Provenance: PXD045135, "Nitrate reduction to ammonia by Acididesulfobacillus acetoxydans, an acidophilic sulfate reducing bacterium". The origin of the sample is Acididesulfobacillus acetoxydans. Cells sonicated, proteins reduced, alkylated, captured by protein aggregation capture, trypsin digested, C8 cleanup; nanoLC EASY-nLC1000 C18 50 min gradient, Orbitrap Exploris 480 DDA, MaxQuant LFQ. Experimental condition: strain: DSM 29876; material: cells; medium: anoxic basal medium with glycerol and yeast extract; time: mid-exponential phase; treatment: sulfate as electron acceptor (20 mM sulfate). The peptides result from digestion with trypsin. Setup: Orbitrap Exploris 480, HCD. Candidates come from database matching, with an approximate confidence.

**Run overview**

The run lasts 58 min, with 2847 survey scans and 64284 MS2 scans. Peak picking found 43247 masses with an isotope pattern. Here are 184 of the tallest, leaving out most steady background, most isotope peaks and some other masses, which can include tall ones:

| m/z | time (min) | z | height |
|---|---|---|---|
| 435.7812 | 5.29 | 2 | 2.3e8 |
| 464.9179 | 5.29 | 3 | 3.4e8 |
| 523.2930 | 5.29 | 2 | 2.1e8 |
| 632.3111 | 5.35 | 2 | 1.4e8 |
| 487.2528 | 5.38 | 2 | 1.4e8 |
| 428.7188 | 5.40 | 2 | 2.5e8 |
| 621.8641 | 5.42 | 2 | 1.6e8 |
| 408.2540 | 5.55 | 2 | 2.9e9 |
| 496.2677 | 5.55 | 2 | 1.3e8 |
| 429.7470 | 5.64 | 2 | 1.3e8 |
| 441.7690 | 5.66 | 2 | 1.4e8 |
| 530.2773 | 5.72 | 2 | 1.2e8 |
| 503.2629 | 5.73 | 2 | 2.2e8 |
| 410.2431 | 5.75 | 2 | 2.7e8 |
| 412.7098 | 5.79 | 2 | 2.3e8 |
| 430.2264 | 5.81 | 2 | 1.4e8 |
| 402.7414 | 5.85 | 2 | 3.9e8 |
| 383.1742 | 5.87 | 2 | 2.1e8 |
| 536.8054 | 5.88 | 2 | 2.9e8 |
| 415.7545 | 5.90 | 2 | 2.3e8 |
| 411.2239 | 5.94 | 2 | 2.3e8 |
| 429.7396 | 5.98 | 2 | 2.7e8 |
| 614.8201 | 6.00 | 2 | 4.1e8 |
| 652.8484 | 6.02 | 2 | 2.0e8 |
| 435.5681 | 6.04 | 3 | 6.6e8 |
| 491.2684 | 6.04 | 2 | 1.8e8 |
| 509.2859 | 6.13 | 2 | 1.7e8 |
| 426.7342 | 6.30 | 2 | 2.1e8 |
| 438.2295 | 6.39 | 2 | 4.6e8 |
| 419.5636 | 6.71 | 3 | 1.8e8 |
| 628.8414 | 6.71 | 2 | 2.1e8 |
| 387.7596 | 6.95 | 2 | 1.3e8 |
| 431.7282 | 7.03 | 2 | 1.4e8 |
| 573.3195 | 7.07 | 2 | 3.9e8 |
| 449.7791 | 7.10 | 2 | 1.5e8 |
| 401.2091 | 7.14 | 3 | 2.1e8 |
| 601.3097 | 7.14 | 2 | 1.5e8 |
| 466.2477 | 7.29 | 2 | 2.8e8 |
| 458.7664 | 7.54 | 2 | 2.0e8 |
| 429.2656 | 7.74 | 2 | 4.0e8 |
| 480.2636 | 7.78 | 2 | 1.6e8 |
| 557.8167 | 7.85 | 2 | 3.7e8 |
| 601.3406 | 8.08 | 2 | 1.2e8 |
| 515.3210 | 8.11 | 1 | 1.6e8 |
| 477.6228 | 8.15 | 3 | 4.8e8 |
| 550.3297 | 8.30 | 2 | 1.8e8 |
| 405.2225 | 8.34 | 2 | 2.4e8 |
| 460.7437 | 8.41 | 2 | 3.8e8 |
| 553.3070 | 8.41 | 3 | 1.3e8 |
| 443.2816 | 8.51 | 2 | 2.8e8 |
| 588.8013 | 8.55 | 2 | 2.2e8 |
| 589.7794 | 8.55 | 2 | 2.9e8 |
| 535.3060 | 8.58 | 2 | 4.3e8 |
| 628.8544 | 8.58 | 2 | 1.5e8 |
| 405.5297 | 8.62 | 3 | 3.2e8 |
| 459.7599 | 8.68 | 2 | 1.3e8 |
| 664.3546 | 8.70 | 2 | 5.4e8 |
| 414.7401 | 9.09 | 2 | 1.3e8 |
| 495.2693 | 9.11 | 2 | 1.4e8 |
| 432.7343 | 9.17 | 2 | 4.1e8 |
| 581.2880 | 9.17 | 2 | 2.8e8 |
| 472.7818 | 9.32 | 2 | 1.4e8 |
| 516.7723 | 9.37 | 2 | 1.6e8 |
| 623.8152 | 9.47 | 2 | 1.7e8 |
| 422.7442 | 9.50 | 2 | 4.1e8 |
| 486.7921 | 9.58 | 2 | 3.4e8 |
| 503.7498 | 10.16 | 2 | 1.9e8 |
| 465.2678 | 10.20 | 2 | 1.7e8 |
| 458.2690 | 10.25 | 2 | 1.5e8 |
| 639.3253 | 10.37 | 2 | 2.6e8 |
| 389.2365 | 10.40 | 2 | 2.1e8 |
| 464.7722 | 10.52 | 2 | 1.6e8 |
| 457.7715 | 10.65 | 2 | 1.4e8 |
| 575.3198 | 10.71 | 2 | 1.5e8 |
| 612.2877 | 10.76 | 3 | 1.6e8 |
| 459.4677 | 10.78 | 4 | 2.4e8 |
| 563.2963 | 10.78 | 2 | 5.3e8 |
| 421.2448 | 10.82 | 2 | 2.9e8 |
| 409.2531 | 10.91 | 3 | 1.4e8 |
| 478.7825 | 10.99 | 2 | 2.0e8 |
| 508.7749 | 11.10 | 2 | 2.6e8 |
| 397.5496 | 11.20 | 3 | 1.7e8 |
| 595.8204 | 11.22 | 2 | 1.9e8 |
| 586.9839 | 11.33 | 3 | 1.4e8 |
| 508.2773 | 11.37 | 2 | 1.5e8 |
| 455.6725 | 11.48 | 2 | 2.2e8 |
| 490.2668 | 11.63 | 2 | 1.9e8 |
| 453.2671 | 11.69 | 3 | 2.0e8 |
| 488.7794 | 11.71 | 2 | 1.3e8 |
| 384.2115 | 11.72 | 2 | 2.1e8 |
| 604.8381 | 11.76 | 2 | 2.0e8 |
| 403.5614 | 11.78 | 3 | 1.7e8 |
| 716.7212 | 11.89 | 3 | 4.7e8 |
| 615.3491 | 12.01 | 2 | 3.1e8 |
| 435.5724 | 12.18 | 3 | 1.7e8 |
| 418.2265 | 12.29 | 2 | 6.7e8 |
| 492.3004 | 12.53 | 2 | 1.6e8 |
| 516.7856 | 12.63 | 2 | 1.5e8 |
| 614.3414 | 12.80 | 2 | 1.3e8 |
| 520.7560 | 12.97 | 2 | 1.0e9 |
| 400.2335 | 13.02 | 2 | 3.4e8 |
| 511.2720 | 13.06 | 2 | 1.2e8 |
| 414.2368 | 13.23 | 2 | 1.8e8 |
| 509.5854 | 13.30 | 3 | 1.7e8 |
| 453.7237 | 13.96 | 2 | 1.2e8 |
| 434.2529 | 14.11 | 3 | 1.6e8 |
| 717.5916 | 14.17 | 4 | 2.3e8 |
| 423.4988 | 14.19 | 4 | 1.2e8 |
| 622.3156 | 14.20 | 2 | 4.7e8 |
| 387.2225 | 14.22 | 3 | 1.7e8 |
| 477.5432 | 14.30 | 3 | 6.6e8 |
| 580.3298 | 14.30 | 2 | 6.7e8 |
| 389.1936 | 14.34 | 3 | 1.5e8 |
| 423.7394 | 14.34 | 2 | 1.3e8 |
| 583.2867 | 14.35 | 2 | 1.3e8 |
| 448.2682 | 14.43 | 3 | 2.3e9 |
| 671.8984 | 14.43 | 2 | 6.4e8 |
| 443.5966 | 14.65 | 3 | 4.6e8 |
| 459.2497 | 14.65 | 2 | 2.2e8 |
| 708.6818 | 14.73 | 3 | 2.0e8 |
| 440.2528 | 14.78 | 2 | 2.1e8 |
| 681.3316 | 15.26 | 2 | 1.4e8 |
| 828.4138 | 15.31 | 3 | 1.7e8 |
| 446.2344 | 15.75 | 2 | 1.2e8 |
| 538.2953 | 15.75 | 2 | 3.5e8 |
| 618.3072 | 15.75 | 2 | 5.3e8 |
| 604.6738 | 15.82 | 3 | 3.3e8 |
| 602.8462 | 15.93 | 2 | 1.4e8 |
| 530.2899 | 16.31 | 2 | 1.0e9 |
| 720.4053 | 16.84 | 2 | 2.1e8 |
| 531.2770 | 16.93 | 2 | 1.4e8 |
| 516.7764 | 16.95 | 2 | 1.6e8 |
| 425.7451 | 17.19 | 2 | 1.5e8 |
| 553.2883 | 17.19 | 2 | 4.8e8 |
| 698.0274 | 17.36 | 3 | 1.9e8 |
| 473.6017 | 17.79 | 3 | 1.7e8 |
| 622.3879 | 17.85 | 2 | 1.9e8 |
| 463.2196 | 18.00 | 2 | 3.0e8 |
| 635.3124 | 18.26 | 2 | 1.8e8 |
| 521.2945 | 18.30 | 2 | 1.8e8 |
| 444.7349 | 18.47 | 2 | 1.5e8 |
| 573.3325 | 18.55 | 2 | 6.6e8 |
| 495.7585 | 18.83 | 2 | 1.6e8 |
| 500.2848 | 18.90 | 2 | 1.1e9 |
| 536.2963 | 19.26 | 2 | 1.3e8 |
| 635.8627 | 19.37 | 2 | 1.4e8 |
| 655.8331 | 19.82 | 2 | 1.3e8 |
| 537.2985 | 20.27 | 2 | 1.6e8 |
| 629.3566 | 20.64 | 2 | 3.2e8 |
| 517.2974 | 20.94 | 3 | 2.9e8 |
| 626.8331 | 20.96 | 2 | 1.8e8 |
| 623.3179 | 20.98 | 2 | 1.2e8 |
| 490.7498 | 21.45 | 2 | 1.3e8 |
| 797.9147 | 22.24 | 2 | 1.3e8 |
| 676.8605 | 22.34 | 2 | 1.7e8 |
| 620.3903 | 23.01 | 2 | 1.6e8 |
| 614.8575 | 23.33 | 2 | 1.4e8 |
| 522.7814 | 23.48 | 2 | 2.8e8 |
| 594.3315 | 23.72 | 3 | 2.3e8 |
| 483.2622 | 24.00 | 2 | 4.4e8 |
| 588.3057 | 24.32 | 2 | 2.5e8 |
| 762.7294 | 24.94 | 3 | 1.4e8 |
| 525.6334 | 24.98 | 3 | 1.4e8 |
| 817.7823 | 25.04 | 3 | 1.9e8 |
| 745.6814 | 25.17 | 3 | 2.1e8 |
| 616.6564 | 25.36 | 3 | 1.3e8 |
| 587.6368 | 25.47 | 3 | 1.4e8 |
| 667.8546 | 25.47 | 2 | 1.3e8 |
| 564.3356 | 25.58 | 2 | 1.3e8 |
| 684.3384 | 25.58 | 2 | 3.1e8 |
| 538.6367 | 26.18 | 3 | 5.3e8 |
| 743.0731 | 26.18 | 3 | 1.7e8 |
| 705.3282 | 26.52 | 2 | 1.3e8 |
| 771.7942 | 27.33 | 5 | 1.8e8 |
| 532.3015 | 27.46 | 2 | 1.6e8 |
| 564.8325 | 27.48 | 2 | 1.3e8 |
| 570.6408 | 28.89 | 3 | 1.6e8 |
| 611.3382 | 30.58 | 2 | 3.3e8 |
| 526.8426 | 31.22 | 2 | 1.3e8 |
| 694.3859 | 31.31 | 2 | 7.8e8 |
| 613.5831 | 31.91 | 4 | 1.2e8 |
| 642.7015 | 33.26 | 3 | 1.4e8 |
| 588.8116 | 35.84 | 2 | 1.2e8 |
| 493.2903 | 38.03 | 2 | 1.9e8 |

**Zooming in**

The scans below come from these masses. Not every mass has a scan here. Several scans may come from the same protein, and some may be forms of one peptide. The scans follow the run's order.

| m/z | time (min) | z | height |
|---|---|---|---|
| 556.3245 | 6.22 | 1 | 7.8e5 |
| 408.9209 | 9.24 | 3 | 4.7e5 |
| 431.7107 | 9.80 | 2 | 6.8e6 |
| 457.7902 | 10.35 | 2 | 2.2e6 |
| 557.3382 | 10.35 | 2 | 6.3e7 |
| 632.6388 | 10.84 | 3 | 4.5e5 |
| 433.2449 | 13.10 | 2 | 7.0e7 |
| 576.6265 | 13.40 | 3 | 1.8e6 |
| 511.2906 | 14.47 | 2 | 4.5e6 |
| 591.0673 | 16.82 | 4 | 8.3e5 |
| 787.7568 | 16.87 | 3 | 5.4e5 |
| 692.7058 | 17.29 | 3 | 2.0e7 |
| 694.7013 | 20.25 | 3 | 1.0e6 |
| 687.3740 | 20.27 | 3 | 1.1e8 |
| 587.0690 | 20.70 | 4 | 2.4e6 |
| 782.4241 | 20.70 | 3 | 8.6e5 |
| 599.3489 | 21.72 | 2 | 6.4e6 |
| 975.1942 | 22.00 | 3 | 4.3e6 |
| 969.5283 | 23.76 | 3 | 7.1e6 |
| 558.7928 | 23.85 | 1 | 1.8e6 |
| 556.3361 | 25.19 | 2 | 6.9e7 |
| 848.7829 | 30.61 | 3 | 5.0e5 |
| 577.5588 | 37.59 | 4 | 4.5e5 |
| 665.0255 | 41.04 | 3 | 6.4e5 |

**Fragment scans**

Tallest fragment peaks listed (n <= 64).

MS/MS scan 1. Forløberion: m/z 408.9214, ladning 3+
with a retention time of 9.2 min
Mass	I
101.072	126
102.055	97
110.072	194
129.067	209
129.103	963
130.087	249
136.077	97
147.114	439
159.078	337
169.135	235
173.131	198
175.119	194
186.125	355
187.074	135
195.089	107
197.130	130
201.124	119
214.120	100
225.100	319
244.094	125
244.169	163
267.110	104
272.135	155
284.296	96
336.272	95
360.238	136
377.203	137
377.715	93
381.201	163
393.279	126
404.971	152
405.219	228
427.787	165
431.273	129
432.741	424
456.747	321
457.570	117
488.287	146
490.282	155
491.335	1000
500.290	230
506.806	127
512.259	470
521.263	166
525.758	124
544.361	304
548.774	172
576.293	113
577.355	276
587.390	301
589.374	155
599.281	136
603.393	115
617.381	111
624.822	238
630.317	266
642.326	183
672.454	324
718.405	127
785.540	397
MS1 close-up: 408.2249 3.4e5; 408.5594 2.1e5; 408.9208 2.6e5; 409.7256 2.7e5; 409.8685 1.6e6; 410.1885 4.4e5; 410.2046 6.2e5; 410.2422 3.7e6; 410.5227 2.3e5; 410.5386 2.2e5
Possible sequences: {"AGDPVLKIQRK": "99%"}
Peak labels: 491.335 (y8(2+)), 129.103 (y1-H2O), 147.114 (y1), 785.540 (y6), 672.454 (y5), 544.361 (y4), 577.355 (y10(2+)), 130.087 (y1-NH3), 129.067 (b2), 431.273 (y3), 101.072 (a2), 393.279 (y6(2+)), 244.094 (b3)

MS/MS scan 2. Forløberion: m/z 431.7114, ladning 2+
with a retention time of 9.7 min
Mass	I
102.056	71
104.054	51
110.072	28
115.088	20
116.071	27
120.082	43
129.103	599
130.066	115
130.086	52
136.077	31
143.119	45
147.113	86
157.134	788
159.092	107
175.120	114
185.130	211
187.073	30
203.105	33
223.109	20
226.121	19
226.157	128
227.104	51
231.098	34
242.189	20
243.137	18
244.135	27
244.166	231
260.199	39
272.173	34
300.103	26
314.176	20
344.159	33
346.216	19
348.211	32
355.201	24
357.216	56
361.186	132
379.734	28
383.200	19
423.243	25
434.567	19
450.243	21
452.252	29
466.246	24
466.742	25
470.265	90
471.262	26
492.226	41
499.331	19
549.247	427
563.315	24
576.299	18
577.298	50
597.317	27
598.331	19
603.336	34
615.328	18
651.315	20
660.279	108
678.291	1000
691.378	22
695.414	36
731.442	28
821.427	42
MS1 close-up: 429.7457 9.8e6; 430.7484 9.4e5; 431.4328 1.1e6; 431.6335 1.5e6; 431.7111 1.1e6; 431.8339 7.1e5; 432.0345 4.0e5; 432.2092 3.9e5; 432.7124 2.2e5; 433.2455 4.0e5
Possible sequences: {"AIEGMGER": "99%"}
Peak labels: 678.291 (y6), 157.134 (a2), 549.247 (y5), 185.130 (b2), 361.186 (y3), 175.120 (y1), 660.279 (y6-H2O), 102.056 (Imm-E), 104.054 (Imm-M), 492.226 (y4), 344.159 (y3-NH3), 187.073 (internal EG), 314.176 (b3), 243.137 (internal IE)

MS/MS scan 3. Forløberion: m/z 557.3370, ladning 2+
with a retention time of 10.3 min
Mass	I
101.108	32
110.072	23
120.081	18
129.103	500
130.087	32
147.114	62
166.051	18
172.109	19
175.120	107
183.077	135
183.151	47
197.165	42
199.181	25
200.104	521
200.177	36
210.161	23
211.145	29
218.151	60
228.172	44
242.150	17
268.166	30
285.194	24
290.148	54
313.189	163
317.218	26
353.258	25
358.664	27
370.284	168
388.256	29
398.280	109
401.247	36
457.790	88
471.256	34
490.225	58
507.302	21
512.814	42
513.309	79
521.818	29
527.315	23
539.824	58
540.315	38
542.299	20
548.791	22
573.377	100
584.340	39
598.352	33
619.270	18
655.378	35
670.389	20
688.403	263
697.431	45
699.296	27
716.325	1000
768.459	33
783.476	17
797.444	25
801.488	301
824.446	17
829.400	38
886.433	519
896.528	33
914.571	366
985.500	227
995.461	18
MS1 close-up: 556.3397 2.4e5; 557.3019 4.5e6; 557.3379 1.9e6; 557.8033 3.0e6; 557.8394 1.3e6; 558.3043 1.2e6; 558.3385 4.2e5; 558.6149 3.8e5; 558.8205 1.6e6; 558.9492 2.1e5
Possible sequences: {"AQLLDGKAVAK": "99%"}
Peak labels: 200.104 (b2), 129.103 (y1-H2O), 914.571 (y9), 801.488 (y8), 688.403 (y7), 313.189 (b3), 183.077 (b2-NH3), 573.377 (y6), 457.790 (y9(2+)), 513.309 (y10-NH3(2+)), 147.114 (y1), 218.151 (y2), 512.814 (y10-H2O(2+)), 401.247 (y8(2+)), 896.528 (b9), 101.108 (Imm-K), 130.087 (y1-NH3), 388.256 (y4), 521.818 (y10(2+)), 317.218 (y3), 285.194 (a3), 670.389 (y7-H2O), 172.109 (a2), 242.150 (internal QL), 783.476 (y8-H2O)
Probably mixed in: KVGIPEAEDR, 2+, precursor 557.30. Ions: 175.120 (y1), 228.172 (b2), 290.148 (y2), 398.280 (b4), 490.225 (y4), 619.270 (y5), 716.325 (y6), 886.433 (y8), 985.500 (y9)

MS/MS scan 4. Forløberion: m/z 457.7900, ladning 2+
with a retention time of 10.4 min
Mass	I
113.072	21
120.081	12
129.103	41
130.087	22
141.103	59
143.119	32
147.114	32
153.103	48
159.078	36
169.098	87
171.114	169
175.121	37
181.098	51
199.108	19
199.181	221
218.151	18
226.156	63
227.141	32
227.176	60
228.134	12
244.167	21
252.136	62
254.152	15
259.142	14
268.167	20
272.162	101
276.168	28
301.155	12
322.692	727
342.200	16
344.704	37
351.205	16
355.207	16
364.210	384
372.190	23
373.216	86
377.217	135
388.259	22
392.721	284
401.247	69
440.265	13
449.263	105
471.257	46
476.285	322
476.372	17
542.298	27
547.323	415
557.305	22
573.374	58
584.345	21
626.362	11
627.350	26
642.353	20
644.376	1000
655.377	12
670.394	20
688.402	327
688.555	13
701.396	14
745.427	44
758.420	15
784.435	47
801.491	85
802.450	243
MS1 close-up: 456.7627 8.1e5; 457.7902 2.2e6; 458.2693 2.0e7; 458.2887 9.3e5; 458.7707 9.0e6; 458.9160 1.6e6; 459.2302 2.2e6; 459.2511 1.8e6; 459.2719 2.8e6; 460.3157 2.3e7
Compared with scan 3, the neutral mass is about 199.09 Da lighter. The two peak together, so the shorter may have broken off the longer in the ion source. Recurring here: that scan's y1, y2, y4, y6, y7, y8 and y8(2+).
Possible sequences: {"LLDGKAVAK": "99%"}
Peak labels: 688.402 (y7), 199.181 (a2), 801.491 (y8), 401.247 (y8(2+)), 227.176 (b2), 573.374 (y6), 129.103 (y1-H2O), 344.704 (y7(2+)), 147.114 (y1), 130.087 (y1-NH3), 388.259 (y4), 670.394 (y7-H2O), 218.151 (y2), 342.200 (b3)

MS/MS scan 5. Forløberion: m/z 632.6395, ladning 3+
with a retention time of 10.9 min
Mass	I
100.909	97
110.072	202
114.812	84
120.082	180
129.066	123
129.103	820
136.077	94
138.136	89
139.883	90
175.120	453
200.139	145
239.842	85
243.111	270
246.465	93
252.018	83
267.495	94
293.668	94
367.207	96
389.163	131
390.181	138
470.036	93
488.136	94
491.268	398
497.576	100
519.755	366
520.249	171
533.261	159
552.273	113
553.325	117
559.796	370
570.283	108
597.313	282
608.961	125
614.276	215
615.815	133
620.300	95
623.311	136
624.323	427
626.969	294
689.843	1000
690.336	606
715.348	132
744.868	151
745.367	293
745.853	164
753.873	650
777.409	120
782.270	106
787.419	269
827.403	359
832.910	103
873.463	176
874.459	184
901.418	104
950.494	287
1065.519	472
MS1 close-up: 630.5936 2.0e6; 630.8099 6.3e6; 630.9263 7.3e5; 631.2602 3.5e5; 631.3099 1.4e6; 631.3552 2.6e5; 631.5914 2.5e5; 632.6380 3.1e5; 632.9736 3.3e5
Possible sequences: {"AGNFQMEHPSHSERLR": "99%"}
Peak labels: 689.843 (y11(2+)), 753.873 (y12(2+)), 175.120 (y1), 624.323 (y10(2+)), 491.268 (y8(2+)), 559.796 (y9(2+)), 827.403 (y13(2+)), 626.969 (prec-NH3(3+)), 745.367 (y12-NH3(2+)), 243.111 (b3), 110.072 (Imm-H), 120.082 (Imm-F), 744.868 (y12-H2O(2+)), 390.181 (b4), 615.815 (y10-NH3(2+)), 608.961 (y15(3+)), 129.066 (b2)

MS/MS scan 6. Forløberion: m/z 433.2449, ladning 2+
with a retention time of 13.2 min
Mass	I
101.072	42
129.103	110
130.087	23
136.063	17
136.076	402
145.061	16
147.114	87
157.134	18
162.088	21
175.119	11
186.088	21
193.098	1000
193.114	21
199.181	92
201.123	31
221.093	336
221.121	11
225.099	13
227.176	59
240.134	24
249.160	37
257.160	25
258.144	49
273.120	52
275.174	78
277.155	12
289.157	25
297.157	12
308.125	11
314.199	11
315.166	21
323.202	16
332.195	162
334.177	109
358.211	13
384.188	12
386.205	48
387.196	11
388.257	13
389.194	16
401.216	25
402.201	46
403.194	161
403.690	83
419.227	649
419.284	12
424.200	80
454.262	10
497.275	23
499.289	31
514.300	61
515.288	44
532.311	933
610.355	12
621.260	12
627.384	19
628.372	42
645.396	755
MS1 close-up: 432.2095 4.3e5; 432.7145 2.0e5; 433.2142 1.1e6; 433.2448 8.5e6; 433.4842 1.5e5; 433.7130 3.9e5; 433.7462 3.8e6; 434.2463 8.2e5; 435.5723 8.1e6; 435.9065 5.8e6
Possible sequences: {"GYILSGQK": "99%"}
Peak labels: 193.098 (a2), 532.311 (y5), 645.396 (y6), 419.227 (y4), 136.076 (Imm-Y), 221.093 (b2), 332.195 (y3), 129.103 (y1-H2O), 334.177 (b3), 199.181 (internal IL-CO), 147.114 (y1), 275.174 (y2), 514.300 (y5-H2O), 227.176 (internal IL), 273.120 (internal SGQ), 258.144 (y2-NH3), 386.205 (internal LSGQ), 402.201 (y4-NH3), 515.288 (y5-NH3), 101.072 (Imm-Q), 628.372 (y6-NH3), 249.160 (internal YI-CO), 201.123 (internal LS), 401.216 (y4-H2O), 257.160 (y2-H2O), 130.087 (y1-NH3), 315.166 (y3-NH3), 186.088 (internal GQ), 627.384 (y6-H2O), 323.202 (y6(2+)), 145.061 (internal SG), 277.155 (internal YI), 314.199 (y6-H2O(2+))

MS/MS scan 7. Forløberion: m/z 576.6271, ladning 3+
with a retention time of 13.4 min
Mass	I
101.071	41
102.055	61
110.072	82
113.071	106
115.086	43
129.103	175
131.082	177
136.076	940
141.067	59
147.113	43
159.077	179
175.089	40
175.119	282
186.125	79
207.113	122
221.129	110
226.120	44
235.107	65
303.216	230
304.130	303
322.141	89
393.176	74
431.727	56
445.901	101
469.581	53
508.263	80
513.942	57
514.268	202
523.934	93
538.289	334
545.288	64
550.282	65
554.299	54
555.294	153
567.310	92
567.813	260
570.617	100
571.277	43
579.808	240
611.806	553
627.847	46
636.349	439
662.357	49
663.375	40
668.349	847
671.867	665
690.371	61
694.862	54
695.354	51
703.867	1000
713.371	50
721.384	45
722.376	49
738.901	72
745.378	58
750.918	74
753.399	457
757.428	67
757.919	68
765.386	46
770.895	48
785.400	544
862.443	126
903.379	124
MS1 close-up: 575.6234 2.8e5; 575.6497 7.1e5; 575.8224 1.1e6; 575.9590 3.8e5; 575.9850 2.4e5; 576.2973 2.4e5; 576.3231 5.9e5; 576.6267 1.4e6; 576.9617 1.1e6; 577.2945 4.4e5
Possible sequences: {"GTYALM[Oxidation]GRPGFEEKR": "99%"}
Peak labels: 703.867 (y12(2+)), 136.076 (Imm-Y), 668.349 (y11(2+)), 671.867 (y12-CH4SO(2+)), 611.806 (y10(2+)), 785.400 (y13(2+)), 753.399 (y13-CH4SO(2+)), 636.349 (y11-CH4SO(2+)), 538.289 (y9(2+)), 304.130 (b3-H2O), 175.119 (y1), 579.808 (y10-CH4SO(2+)), 303.216 (y2), 159.077 (b2), 131.082 (a2), 555.294 (prec-CH4SO(3+)), 862.443 (y7), 207.113 (internal YA-CO), 570.617 (prec-H2O(3+)), 523.934 (y13(3+)), 322.141 (b3), 393.176 (b4), 235.107 (internal YA), 102.055 (Imm-E), 141.067 (b2-H2O), 431.727 (y7(2+)), 694.862 (y12-H2O(2+)), 469.581 (y12(3+)), 695.354 (y12-NH3(2+)), 765.386 (y6)

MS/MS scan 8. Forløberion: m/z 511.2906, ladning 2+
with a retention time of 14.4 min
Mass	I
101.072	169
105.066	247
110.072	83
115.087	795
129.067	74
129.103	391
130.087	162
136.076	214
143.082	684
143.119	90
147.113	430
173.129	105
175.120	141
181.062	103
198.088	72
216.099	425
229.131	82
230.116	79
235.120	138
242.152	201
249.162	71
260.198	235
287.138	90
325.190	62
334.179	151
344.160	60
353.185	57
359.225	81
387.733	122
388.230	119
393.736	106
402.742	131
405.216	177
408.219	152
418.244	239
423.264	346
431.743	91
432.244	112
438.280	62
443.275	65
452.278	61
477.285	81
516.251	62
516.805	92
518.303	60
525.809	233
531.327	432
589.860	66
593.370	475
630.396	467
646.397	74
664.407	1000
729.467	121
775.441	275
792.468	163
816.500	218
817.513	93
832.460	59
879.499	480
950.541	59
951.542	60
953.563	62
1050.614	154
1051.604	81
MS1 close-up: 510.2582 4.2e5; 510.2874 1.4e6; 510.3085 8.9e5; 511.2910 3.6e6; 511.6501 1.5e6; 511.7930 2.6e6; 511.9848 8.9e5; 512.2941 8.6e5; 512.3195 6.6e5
Possible sequences: {"AASQAGIYIK": "99%"}
Peak labels: 664.407 (y6), 115.087 (a2), 143.082 (b2), 879.499 (y8), 593.370 (y5), 147.113 (y1), 216.099 (internal SQ), 129.103 (y1-H2O), 423.264 (y3), 775.441 (y7-NH3), 260.198 (y2), 136.076 (Imm-Y), 405.216 (internal AGIY), 101.072 (Imm-Q), 792.468 (y7), 130.087 (y1-NH3), 334.179 (internal GIY), 431.743 (y8-NH3(2+)), 287.138 (internal ASQ), 230.116 (b3), 198.088 (internal SQ-H2O), 951.542 (y9 M+1), 344.160 (internal SQAG), 950.541 (y9)
Probably mixed in: AGIIKPHSVVITAAR, 3+, precursor 511.65. Ions: 129.067 (b2), 175.120 (y1), 242.152 (b3), 418.244 (y4), 531.327 (y5), 630.396 (y6), 729.467 (y7), 816.500 (y8), 953.563 (y9), 1050.614 (y10)

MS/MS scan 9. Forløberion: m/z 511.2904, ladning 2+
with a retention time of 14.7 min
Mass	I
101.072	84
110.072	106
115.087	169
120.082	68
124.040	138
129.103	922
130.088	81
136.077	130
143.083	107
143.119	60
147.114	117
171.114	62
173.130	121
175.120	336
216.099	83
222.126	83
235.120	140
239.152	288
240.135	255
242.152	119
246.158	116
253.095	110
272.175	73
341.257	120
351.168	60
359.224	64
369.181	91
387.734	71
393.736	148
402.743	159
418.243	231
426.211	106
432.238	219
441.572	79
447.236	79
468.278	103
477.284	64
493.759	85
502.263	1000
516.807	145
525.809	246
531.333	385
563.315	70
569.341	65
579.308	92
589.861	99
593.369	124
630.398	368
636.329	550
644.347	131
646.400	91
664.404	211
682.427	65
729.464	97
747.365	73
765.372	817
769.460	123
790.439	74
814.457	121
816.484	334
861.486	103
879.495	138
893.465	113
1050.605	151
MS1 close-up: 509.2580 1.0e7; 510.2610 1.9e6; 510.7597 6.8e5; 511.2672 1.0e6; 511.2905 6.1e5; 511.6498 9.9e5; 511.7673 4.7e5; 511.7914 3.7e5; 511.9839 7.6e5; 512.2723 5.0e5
The same precursor as scan 8 and at about the same time. Shared peaks include scan 8's b2, y1, y5, y6 and y8.
Possible sequences: {"AASQAGIYIK": "90%"}
Peak labels: 129.103 (y1-H2O), 664.404 (y6), 115.087 (a2), 879.495 (y8), 136.077 (Imm-Y), 593.369 (y5), 147.114 (y1), 143.083 (b2), 861.486 (y8-H2O), 101.072 (Imm-Q), 130.088 (y1-NH3)
Probably mixed in: QKEGFWAR, 2+, precursor 511.27. Ions: 175.120 (y1), 246.158 (y2), 432.238 (y3), 579.308 (y4), 636.329 (y5), 765.372 (y6), 893.465 (y7)

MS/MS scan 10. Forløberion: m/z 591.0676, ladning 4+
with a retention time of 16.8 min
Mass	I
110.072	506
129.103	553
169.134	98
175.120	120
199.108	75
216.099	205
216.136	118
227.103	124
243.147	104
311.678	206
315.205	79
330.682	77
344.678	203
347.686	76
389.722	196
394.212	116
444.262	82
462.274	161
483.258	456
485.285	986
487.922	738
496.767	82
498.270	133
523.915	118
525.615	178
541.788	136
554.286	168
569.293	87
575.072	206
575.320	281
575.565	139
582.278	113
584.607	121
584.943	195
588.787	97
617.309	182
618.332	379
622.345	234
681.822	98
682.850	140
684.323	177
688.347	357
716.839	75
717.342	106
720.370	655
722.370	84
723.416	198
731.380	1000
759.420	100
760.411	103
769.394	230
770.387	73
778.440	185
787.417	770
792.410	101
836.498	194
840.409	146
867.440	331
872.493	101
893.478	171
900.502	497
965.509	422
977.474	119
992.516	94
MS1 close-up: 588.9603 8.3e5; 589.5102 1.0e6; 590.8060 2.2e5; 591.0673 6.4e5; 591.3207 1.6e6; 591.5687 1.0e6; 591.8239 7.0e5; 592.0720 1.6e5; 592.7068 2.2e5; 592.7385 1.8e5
Possible sequences: {"ERIM[Oxidation]AAVLPEKDVDGVHPVNR": "99%"}
Peak labels: 731.380 (y13(2+)), 485.285 (y4), 787.417 (b7), 487.922 (y13(3+)), 110.072 (Imm-H), 900.502 (b8), 618.332 (y11(2+)), 688.347 (b6), 622.345 (y5), 311.678 (y5(2+)), 344.678 (b6(2+)), 723.416 (b7-CH4SO), 389.722 (y7(2+)), 836.498 (b8-CH4SO), 778.440 (y7), 617.309 (b5), 525.615 (y14(3+)), 684.323 (internal PEKDVD), 554.286 (y10(2+)), 682.850 (y12(2+)), 227.103 (internal PE), 175.120 (y1), 394.212 (b7(2+)), 243.147 (y4(2+)), 792.410 (b14(2+)), 759.420 (a7), 569.293 (internal PEKDV), 722.370 (y13-H2O(2+)), 496.767 (y9(2+)), 199.108 (internal PE-CO), 770.387 (b7-NH3)
Probably mixed in: VSKFPFSANGK, 2+, precursor 591.32. Ions: 315.205 (b3), 462.274 (b4), 720.370 (y7), 867.440 (y8)

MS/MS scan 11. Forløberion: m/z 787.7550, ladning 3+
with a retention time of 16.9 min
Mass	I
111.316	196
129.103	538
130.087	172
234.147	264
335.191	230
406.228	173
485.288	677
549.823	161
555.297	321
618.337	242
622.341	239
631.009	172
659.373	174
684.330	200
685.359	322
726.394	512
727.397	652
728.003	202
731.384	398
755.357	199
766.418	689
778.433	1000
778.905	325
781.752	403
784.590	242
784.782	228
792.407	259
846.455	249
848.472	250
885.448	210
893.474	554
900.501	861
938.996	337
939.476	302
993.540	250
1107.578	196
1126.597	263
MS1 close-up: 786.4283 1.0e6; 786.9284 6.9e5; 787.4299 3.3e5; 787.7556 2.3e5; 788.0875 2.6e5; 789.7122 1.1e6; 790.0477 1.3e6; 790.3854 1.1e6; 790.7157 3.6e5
The same neutral mass as scan 10, in a different charge state and at about the same time. The peaks in common include that scan's b8, b14(2+), y4, y5, y7, y11(2+) and y13(2+).
Possible sequences: {"ERIM[Oxidation]AAVLPEKDVDGVHPVNR": "90%"}
Peak labels: 778.433 (y7), 900.501 (b8), 766.418 (prec-CH4SO(3+)), 485.288 (y4), 893.474 (y8), 726.394 (b13-NH3(2+)), 781.752 (prec-H2O(3+)), 731.384 (y13(2+)), 938.996 (b17(2+)), 778.905 (y14-H2O(2+)), 685.359 (b12(2+)), 555.297 (b10-NH3(2+)), 1126.597 (b10), 792.407 (b14(2+)), 618.337 (y11(2+)), 622.341 (y5), 1107.578 (y20-H2O(2+))

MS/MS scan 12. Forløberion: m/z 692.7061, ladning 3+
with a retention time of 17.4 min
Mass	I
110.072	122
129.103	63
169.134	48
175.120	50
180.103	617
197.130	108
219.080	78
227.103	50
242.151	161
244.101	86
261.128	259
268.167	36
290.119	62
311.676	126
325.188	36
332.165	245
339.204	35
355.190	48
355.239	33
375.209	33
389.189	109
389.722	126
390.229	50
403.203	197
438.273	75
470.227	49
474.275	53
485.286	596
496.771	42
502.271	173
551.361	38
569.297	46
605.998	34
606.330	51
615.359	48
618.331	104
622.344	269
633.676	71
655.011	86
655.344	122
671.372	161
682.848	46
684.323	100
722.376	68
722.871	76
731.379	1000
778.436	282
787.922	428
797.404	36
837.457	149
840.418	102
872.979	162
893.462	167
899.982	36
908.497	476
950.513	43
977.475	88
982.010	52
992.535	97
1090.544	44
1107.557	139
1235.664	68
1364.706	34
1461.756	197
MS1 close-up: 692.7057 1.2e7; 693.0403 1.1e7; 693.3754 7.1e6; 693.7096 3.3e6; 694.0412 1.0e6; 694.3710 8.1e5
Compared with scan 10, the neutral mass is about 285.14 Da lighter. Recurring here: scan 10's y5, y5(2+), y7, y7(2+), y9(2+), y11(2+), y12(2+) and y13(2+). Moved by the same mass: that scan's b5 to 332.165 (b3 here), b6 to 403.203 (b4 here), b7 to 502.271 (b5 here), b8 to 615.359 (b6 here).
Possible sequences: {"IM[Oxidation]AAVLPEKDVDGVHPVNR": "99%"}
Peak labels: 731.379 (y13(2+)), 485.286 (y4), 908.497 (y17(2+)), 787.922 (y14(2+)), 778.436 (y7), 622.344 (y5), 261.128 (b2), 332.165 (b3), 403.203 (b4), 1461.756 (y13), 502.271 (b5), 893.462 (y8), 872.979 (y16(2+)), 242.151 (internal AAV), 671.372 (prec-CH4SO(3+)), 837.457 (y15(2+)), 1107.557 (y10), 389.722 (y7(2+)), 311.676 (y5(2+)), 110.072 (Imm-H), 655.344 (y18(3+) M+1), 389.189 (internal M[Oxidation]AAV), 197.130 (b2-CH4SO), 618.331 (y11(2+)), 684.323 (internal PEKDVD), 992.535 (y9), 655.011 (y18(3+)), 219.080 (internal M[Oxidation]A), 722.871 (y13-NH3(2+)), 438.273 (b5-CH4SO), 1235.664 (y11), 722.376 (y13-H2O(2+)), 290.119 (internal M[Oxidation]AA), 474.275 (a5), 982.010 (y18(2+)), 606.330 (y17(3+) M+1), 227.103 (internal PE), 175.120 (y1), 470.227 (internal PEKD), 615.359 (b6), 682.848 (y12(2+)), 569.297 (internal PEKDV), 496.771 (y9(2+)), 551.361 (b6-CH4SO), 899.982 (y17-NH3(2+)), 268.167 (b3-CH4SO), 339.204 (b4-CH4SO), 1364.706 (y12), 605.998 (y17(3+)), 375.209 (a4)

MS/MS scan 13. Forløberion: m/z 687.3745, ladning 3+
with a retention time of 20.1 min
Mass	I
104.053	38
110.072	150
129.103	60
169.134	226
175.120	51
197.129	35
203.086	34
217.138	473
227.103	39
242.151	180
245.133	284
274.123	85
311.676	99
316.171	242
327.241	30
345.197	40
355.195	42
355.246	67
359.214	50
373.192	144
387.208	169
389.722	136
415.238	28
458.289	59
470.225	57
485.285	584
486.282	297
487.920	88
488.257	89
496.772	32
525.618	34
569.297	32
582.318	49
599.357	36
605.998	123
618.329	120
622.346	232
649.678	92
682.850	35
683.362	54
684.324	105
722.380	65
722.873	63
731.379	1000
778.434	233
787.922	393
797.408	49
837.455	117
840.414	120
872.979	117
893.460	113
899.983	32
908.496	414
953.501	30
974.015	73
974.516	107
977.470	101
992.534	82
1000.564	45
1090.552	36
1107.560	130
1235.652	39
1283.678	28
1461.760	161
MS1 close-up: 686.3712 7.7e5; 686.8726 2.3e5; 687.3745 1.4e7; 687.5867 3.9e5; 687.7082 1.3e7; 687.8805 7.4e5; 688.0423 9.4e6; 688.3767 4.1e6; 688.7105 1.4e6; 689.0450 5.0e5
Relative to scan 12, this peptide measures about 15.99 Da lighter. Recurring here: scan 12's y12(2+), y13, y13(2+), y14(2+), y15(2+), y16(2+), y17(2+) and y17(3+). Moved by the same mass: scan 12's b2 to 245.133, b3 to 316.171, b4 to 387.208, b5 to 486.282, b6 to 599.357.
Possible sequences: {"IMAAVLPEKDVDGVHPVNR": "99%"}
Peak labels: 731.379 (y13(2+)), 485.285 (y4), 217.138 (a2), 908.496 (y17(2+)), 787.922 (y14(2+)), 486.282 (b5), 245.133 (b2), 316.171 (b3), 778.434 (y7), 622.346 (y5), 169.134 (internal PV-CO), 242.151 (internal AAV), 387.208 (b4), 1461.760 (y13), 110.072 (Imm-H), 373.192 (internal MAAV), 389.722 (y7(2+)), 1107.560 (y10), 605.998 (y17(3+)), 618.329 (y11(2+)), 837.455 (y15(2+)), 872.979 (y16(2+)), 893.460 (y8), 974.516 (y9-H2O), 684.324 (internal PEKDVD), 311.676 (y5(2+)), 649.678 (y18(3+)), 488.257 (y9-NH3(2+)), 274.123 (internal MAA), 992.534 (y9), 974.015 (y18(2+)), 722.380 (y13-H2O(2+)), 722.873 (y13-NH3(2+)), 470.225 (internal PEKD), 175.120 (y1), 359.214 (a4), 582.318 (y16(3+)), 1235.652 (y11), 227.103 (internal PE), 104.053 (Imm-M), 599.357 (b6), 197.129 (internal PV), 682.850 (y12(2+)), 203.086 (internal MA), 496.772 (y9(2+)), 569.297 (internal PEKDV), 899.983 (y17-NH3(2+))

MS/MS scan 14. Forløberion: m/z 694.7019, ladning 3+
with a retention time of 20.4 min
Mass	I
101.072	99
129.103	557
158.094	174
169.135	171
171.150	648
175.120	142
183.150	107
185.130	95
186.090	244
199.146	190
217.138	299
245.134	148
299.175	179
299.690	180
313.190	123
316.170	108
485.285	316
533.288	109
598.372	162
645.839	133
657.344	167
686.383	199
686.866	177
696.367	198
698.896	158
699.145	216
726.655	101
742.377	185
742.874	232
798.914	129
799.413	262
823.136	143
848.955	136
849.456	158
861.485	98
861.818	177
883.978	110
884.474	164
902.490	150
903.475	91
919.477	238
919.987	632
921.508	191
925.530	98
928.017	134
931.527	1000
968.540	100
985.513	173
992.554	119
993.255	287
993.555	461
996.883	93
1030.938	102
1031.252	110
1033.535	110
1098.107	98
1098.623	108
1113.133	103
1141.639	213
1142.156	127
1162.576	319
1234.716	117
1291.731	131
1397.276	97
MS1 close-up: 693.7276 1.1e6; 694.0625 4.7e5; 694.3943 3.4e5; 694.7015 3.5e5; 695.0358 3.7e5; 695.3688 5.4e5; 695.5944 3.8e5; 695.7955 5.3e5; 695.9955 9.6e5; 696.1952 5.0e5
Possible sequences: {"IMAAVLPEKDVDGVHPVNR, carrying a sodium ion in place of a proton (+21.982 Da) at an undetermined site": "40%"}
Peak labels: 485.285 (y4), 217.138 (a2), 799.413 (b15(2+)), 919.477 (y17(2+)), 742.874 (y13(2+) M+1), 742.377 (y13(2+)), 158.094 (y1-NH3), 884.474 (y16(2+) M+1), 245.134 (b2), 175.120 (y1), 798.914 (y14(2+)), 883.978 (y16(2+)), 316.170 (b3)

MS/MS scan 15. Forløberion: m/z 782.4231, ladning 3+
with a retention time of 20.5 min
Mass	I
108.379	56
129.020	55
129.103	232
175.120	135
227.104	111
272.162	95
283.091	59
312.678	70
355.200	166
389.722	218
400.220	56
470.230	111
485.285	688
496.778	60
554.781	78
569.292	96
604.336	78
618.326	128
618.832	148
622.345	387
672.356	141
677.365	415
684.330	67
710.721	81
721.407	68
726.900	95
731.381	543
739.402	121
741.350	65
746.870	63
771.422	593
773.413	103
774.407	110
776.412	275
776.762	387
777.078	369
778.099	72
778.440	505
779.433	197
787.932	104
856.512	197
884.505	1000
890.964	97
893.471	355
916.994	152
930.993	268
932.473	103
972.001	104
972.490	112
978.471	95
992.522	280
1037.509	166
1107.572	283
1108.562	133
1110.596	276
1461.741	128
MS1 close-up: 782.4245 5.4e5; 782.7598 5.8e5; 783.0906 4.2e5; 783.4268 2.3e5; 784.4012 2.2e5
Compared with scan 10, this peptide measures about 15.99 Da lighter. Shared peaks include scan 10's y1, y4, y5, y7, y7(2+), y9(2+), y11(2+) and y13(2+). Moved by the same mass: that scan's b6 to 672.356, b7 to 771.422, b8 to 884.505.
Possible sequences: {"ERIMAAVLPEKDVDGVHPVNR": "99%"}
Peak labels: 884.505 (b8), 485.285 (y4), 771.422 (b7), 731.381 (y13(2+)), 778.440 (y7), 677.365 (b12(2+)), 622.345 (y5), 776.762 (prec-NH3(3+)), 893.471 (y8), 1107.572 (y10), 992.522 (y9), 1110.596 (b10), 776.412 (prec-H2O(3+)), 930.993 (b17(2+)), 389.722 (y7(2+)), 856.512 (a8), 355.200 (internal PEK), 618.832 (y11(2+) M+1), 672.356 (b6), 175.120 (y1), 618.326 (y11(2+)), 1461.741 (y13), 470.230 (internal PEKD), 227.104 (internal PE), 787.932 (y14(2+)), 569.292 (internal PEKDV), 726.900 (b13(2+)), 721.407 (y6), 496.778 (y9(2+))

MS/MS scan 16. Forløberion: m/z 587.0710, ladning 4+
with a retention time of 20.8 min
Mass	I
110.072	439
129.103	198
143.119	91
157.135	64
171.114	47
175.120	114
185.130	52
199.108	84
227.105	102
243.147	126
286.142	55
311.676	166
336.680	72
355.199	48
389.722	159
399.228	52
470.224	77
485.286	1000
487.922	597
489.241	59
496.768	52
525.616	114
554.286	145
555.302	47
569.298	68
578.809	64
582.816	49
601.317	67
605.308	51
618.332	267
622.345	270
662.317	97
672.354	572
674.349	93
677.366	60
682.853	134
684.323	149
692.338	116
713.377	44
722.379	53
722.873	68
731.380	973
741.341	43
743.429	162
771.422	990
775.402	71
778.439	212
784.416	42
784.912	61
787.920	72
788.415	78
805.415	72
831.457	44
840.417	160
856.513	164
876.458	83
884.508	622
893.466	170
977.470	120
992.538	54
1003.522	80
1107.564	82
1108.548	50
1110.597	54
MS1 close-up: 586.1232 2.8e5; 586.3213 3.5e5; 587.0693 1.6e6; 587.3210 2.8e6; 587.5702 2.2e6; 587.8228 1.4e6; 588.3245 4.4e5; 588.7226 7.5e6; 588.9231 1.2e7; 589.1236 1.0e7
The same neutral mass as scan 15, in a different charge state and at about the same time. Shared peaks include that scan's y7(2+), y8, y9, y9(2+), y10, y11(2+), y13(2+) and y14(2+).
Possible sequences: {"ERIMAAVLPEKDVDGVHPVNR": "99%"}
Peak labels: 485.286 (y4), 771.422 (b7), 731.380 (y13(2+)), 884.508 (b8), 487.922 (y13(3+)), 672.354 (b6), 110.072 (Imm-H), 622.345 (y5), 618.332 (y11(2+)), 778.439 (y7), 893.466 (y8), 311.676 (y5(2+)), 856.513 (a8), 743.429 (a7), 389.722 (y7(2+)), 684.323 (internal PEKDVD), 554.286 (y10(2+)), 682.853 (y12(2+)), 243.147 (y4(2+)), 525.616 (y14(3+)), 175.120 (y1), 227.105 (internal PE), 143.119 (internal AV-CO), 199.108 (internal PE-CO), 1107.564 (y10), 788.415 (y14(2+) M+1), 470.224 (internal PEKD), 787.920 (y14(2+)), 336.680 (b6(2+)), 775.402 (b14-H2O(2+)), 569.298 (internal PEKDV), 722.873 (y13-NH3(2+)), 601.317 (b5), 784.912 (b14(2+) M+1), 677.366 (b12(2+)), 992.538 (y9), 1110.597 (b10), 722.379 (y13-H2O(2+)), 496.768 (y9(2+)), 582.816 (prec-NH3(4+)), 355.199 (internal PEK), 171.114 (internal AV), 784.416 (b14(2+))

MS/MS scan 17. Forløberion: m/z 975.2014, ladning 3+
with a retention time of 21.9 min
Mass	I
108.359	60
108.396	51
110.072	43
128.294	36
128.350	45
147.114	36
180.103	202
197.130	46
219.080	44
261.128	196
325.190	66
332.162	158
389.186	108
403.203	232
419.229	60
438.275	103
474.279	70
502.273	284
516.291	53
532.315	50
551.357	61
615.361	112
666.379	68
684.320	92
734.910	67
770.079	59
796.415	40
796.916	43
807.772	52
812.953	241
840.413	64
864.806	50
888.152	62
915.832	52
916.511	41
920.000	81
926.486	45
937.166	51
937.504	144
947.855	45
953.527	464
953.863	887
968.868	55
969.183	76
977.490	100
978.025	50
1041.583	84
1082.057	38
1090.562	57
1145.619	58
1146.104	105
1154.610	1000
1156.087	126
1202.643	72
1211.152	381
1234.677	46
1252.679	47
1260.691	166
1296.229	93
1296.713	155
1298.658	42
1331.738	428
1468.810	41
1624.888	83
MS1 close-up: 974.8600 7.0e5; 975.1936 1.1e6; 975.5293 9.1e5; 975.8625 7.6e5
Possible sequences: {"IM[Oxidation]AAVLPEKDVDGVHPVNRGYILSGQK via the M+1 peak": "99%"}
Peak labels: 1154.610 (y21(2+)), 953.863 (prec-CH4SO(3+) M+1), 953.527 (prec-CH4SO(3+)), 1331.738 (y12), 1211.152 (y22(2+)), 502.273 (b5), 812.953 (y15(2+)), 403.203 (b4), 261.128 (b2), 1260.691 (y23(2+)), 332.162 (b3), 937.504 (y26(3+) M+1), 615.361 (b6), 389.186 (internal M[Oxidation]AAV), 1146.104 (y21-NH3(2+)), 438.275 (b5-CH4SO), 684.320 (internal PEKDVD), 1624.888 (y15), 920.000 (y17(2+)), 969.183 (prec-NH3(3+)), 1202.643 (y22-NH3(2+)), 474.279 (a5), 666.379 (y12(2+)), 734.910 (y13(2+)), 888.152 (y25(3+)), 551.357 (b6-CH4SO), 419.229 (y4), 1145.619 (y21-H2O(2+)), 968.868 (prec-H2O(3+)), 937.166 (y26(3+)), 532.315 (y5), 1252.679 (b23(2+)), 1234.677 (b12-CH4SO), 197.130 (b2-CH4SO), 219.080 (internal M[Oxidation]A), 110.072 (Imm-H), 796.916 (b15(2+) M+1), 1298.658 (b12), 1468.810 (y13), 796.415 (b15(2+)), 147.114 (y1)

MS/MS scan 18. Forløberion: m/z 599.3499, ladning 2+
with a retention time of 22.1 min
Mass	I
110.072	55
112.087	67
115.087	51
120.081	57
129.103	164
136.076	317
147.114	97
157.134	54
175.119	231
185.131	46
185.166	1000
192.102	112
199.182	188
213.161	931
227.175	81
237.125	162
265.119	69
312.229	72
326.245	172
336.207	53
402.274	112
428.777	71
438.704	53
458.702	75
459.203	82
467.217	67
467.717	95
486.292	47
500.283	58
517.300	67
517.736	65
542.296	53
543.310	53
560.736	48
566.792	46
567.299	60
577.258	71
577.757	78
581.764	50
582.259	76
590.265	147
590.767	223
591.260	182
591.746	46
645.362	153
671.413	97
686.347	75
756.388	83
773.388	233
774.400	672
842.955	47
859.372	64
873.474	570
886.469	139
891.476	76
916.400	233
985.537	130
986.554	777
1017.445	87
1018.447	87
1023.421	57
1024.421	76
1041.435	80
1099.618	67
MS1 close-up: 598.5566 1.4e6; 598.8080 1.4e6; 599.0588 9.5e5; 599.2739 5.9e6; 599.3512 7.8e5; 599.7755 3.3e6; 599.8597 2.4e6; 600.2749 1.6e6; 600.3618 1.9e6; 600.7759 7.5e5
Possible sequences: {"VIVLSGEPEVR": "99%"}
Peak labels: 185.166 (a2), 213.161 (b2), 773.388 (y7), 175.119 (y1), 326.245 (internal IVL), 886.469 (y8), 985.537 (y9), 686.347 (y6), 312.229 (b3), 112.087 (Imm-R-NH3), 500.283 (y4)

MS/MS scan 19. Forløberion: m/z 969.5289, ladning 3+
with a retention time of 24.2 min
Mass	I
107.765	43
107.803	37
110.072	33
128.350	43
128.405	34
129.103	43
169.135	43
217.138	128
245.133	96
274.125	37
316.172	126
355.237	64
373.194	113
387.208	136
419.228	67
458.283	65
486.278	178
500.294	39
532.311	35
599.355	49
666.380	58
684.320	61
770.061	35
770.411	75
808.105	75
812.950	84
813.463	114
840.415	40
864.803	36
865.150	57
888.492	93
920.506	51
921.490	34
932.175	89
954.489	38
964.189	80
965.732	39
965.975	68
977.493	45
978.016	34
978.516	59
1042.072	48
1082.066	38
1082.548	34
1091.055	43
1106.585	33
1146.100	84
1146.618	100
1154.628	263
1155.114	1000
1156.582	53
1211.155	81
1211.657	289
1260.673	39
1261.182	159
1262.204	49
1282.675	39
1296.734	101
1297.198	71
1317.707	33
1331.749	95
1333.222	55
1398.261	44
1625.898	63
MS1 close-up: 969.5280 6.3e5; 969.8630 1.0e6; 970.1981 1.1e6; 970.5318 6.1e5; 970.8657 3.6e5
Against scan 13, the neutral mass is about 846.46 Da heavier. Shared peaks include that scan's b2, b3, b4, b5 and b6. Moved by the same mass, divided by the ion's charge: scan 13's y4 to 1331.749 (y12 here), y7(2+) to 812.950 (y15(2+) here), y13(2+) to 1154.628 (y21(2+) here), y14(2+) to 1211.155 (y22(2+) here), y15(2+) to 1260.673 (y23(2+) here).
Possible sequences: {"IMAAVLPEKDVDGVHPVNRGYILSGQK": "90%"}
Peak labels: 1154.628 (y21(2+)), 486.278 (b5), 387.208 (b4), 217.138 (a2), 316.172 (b3), 373.194 (internal MAAV), 245.133 (b2), 1331.749 (y12), 1146.100 (y21-NH3(2+)), 812.950 (y15(2+)), 1211.155 (y22(2+)), 419.228 (y4), 458.283 (a5), 355.237 (internal AAVL), 684.320 (internal PEKDVD), 666.380 (y12(2+)), 599.355 (b6), 129.103 (y1-H2O), 1260.673 (y23(2+)), 1282.675 (b12), 274.125 (internal MAA), 532.311 (y5), 110.072 (Imm-H)

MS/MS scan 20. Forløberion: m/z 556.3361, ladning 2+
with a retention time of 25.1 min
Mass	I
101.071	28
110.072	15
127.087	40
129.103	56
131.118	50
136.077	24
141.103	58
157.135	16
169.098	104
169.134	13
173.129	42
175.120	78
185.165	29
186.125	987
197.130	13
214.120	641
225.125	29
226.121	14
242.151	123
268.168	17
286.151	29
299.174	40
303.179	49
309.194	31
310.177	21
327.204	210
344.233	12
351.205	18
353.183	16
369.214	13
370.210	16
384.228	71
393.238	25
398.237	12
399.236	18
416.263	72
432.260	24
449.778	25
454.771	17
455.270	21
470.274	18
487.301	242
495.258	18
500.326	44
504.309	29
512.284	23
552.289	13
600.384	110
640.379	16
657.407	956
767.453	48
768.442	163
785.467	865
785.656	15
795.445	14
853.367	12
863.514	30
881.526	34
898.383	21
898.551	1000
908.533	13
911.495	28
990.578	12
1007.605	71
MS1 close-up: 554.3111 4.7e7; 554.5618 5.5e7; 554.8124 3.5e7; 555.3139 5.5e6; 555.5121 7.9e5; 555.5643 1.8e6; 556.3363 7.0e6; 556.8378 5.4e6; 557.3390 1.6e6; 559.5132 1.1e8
Possible sequences: {"NVLQGIALQR": "99%"}
Peak labels: 898.551 (y8), 186.125 (a2), 657.407 (y6), 785.467 (y7), 214.120 (b2), 487.301 (y4), 327.204 (b3), 768.442 (y7-NH3), 242.151 (internal LQ), 600.384 (y5), 175.120 (y1), 416.263 (y3), 303.179 (y2), 299.174 (internal LQG), 881.526 (y8-NH3), 309.194 (b3-H2O), 286.151 (y2-NH3), 101.071 (Imm-Q), 393.238 (y7(2+)), 449.778 (y8(2+)), 512.284 (b5), 310.177 (b3-NH3), 470.274 (y4-NH3), 495.258 (b5-NH3), 399.236 (y3-NH3), 370.210 (internal QGIA), 640.379 (y6-NH3)

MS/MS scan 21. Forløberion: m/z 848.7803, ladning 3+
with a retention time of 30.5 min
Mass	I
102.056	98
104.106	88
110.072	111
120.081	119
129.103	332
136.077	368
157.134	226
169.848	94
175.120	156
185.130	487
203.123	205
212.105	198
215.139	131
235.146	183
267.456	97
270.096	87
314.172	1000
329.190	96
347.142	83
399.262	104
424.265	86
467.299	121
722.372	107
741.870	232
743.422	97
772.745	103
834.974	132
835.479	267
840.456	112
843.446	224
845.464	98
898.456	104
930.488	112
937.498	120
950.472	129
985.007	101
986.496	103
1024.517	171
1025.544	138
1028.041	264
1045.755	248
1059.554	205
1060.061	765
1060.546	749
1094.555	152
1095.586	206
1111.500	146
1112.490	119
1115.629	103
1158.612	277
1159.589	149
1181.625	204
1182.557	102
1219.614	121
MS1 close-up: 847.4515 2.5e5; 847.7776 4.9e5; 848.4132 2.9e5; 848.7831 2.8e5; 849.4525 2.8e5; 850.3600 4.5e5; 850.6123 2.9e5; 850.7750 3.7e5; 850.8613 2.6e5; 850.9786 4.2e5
Possible sequences: no peptide assigned

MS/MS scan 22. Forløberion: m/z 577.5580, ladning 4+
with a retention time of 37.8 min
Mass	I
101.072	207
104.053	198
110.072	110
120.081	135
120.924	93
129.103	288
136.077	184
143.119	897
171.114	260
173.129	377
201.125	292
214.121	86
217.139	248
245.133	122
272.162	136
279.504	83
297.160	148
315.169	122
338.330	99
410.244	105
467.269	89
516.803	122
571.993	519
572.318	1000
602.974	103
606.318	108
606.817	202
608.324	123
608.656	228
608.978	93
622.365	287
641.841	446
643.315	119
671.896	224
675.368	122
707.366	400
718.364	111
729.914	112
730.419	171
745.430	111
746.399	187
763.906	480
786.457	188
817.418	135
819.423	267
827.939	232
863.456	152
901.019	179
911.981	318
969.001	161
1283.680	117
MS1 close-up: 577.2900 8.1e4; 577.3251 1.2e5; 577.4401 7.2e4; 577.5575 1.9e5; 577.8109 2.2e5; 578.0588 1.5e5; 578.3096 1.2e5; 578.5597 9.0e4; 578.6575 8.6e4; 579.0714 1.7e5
Possible sequences: {"GITVNPAQLMAGISHAAWREGK": "99%"}
Peak labels: 143.119 (a2), 763.906 (y14(2+)), 641.841 (y12(2+)), 707.366 (y13(2+)), 173.129 (internal TV-CO), 911.981 (y17(2+)), 201.125 (internal TV), 129.103 (y1-H2O), 819.423 (y15-NH3(2+)), 171.114 (b2), 217.139 (internal LM-CO), 827.939 (y15(2+)), 608.656 (y17(3+) M+1), 101.072 (Imm-Q), 104.053 (Imm-M), 746.399 (y6), 969.001 (y18(2+)), 863.456 (y16(2+)), 297.160 (internal PAQ), 272.162 (b3), 608.324 (y17(3+)), 315.169 (y3-H2O), 675.368 (y5), 245.133 (internal LM), 110.072 (Imm-H), 606.318 (y11(2+)), 410.244 (internal PAQL), 467.269 (b5-H2O), 214.121 (internal VN)

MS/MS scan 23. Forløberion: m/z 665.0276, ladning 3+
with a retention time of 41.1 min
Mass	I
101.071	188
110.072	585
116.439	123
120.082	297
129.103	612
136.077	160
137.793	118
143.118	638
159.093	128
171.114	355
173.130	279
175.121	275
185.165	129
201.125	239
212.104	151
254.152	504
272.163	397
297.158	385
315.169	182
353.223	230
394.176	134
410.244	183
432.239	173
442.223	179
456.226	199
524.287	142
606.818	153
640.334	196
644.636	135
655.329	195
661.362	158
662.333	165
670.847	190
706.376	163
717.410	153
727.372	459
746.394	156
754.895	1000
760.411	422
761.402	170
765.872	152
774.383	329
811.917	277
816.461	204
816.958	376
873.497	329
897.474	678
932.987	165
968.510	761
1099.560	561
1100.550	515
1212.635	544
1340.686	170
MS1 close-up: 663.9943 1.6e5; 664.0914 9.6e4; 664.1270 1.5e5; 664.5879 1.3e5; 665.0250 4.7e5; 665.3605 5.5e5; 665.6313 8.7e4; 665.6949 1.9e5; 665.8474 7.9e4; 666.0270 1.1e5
Compared with scan 22, this peptide measures about 314.14 Da lighter. Recurring here: that scan's b2 and b3. Moved by the same mass, divided by the ion's charge: that scan's y16(2+) to 706.376 (y13(2+) here), y17(2+) to 754.895 (y14(2+) here), y18(2+) to 811.917 (y15(2+) here).
Possible sequences: {"GITVNPAQLMAGISHAAWR": "99%"}
Peak labels: 754.895 (y14(2+)), 968.510 (y9), 897.474 (y8), 143.118 (a2), 110.072 (Imm-H), 1099.560 (y10), 1212.635 (y11), 254.152 (b3-H2O), 727.372 (y6), 272.163 (b3), 297.158 (internal PAQ), 171.114 (b2), 173.130 (internal TV-CO), 811.917 (y15(2+)), 175.121 (y1), 201.125 (internal TV), 353.223 (b4-H2O), 640.334 (y5), 670.847 (y12(2+)), 101.071 (Imm-Q), 410.244 (internal PAQL), 315.169 (internal TVN), 432.239 (y3), 1340.686 (y12), 662.333 (y12-NH3(2+)), 706.376 (y13(2+)), 746.394 (y14-NH3(2+)), 606.818 (y11(2+)), 212.104 (internal NP), 159.093 (Imm-W)

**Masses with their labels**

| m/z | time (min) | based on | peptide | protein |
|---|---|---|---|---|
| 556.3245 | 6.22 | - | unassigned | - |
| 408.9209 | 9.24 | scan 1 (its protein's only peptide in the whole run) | AGDPVLKIQRK | Glucose-specific phosphotransferase enzyme IIA component (A0A8S0WZY5) (rests on one peptide) |
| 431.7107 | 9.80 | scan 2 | AIEGMGER | pgi |
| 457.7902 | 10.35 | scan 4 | LLDGKAVAK | folD |
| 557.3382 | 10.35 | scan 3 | AQLLDGKAVAK | folD |
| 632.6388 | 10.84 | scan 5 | AGNFQMEHPSHSERLR | 2Fe-2S ferredoxin-type iron-sulfur binding domain protein (A0A8S0WPD4) |
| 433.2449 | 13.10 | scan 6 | GYILSGQK | folD |
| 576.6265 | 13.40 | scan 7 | GTYALM[Oxidation]GRPGFEEKR | pgi |
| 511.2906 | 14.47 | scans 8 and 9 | AASQAGIYIK | 2Fe-2S ferredoxin-type iron-sulfur binding domain protein (A0A8S0WPD4) |
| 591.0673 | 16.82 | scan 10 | ERIM[Oxidation]AAVLPEKDVDGVHPVNR | folD |
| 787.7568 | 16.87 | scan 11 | ERIM[Oxidation]AAVLPEKDVDGVHPVNR | folD |
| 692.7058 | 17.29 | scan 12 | IM[Oxidation]AAVLPEKDVDGVHPVNR | folD |
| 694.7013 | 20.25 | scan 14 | IMAAVLPEKDVDGVHPVNR with a sodium ion in place of a proton (+21.982 Da); the site is not settled (only a guess) | folD, if the peptide is right |
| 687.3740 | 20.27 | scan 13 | IMAAVLPEKDVDGVHPVNR | folD |
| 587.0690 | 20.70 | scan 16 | ERIMAAVLPEKDVDGVHPVNR | folD |
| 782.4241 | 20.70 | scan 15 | ERIMAAVLPEKDVDGVHPVNR | folD |
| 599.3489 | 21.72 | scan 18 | VIVLSGEPEVR | 2Fe-2S ferredoxin-type iron-sulfur binding domain protein (A0A8S0WPD4) |
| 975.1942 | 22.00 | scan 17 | IM[Oxidation]AAVLPEKDVDGVHPVNRGYILSGQK via the M+1 peak | folD |
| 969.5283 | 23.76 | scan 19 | IMAAVLPEKDVDGVHPVNRGYILSGQK | folD |
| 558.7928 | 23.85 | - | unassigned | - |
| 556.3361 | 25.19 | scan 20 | NVLQGIALQR | folD |
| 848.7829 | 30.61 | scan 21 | unassigned | - |
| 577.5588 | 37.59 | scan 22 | GITVNPAQLMAGISHAAWREGK | pgi |
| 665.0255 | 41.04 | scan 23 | GITVNPAQLMAGISHAAWR | pgi |

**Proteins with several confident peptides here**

- Scans 2, 7, 22 and 23: 4 peptides of Glucose-6-phosphate isomerase (pgi, A0A8S0XBH7). These scans cover residues 250-271, 441-455 and 457-464 of its 468 residues.
- Scans 3, 4, 6, 10, 11, 12, 13, 15, 16, 17, 19 and 20: 7 peptides of Bifunctional protein FolD (folD, A0A8S0WGR9). These scans cover residues 2-12, 106-134 and 271-280 of its 284 residues. Scan 14 may belong here too.
- Scans 5, 8, 9 and 18: 3 peptides of 2Fe-2S ferredoxin-type iron-sulfur binding domain protein (DEACI_1302, A0A8S0WPD4). These scans cover residues 26-35, 49-59 and 469-484 of its 638 residues.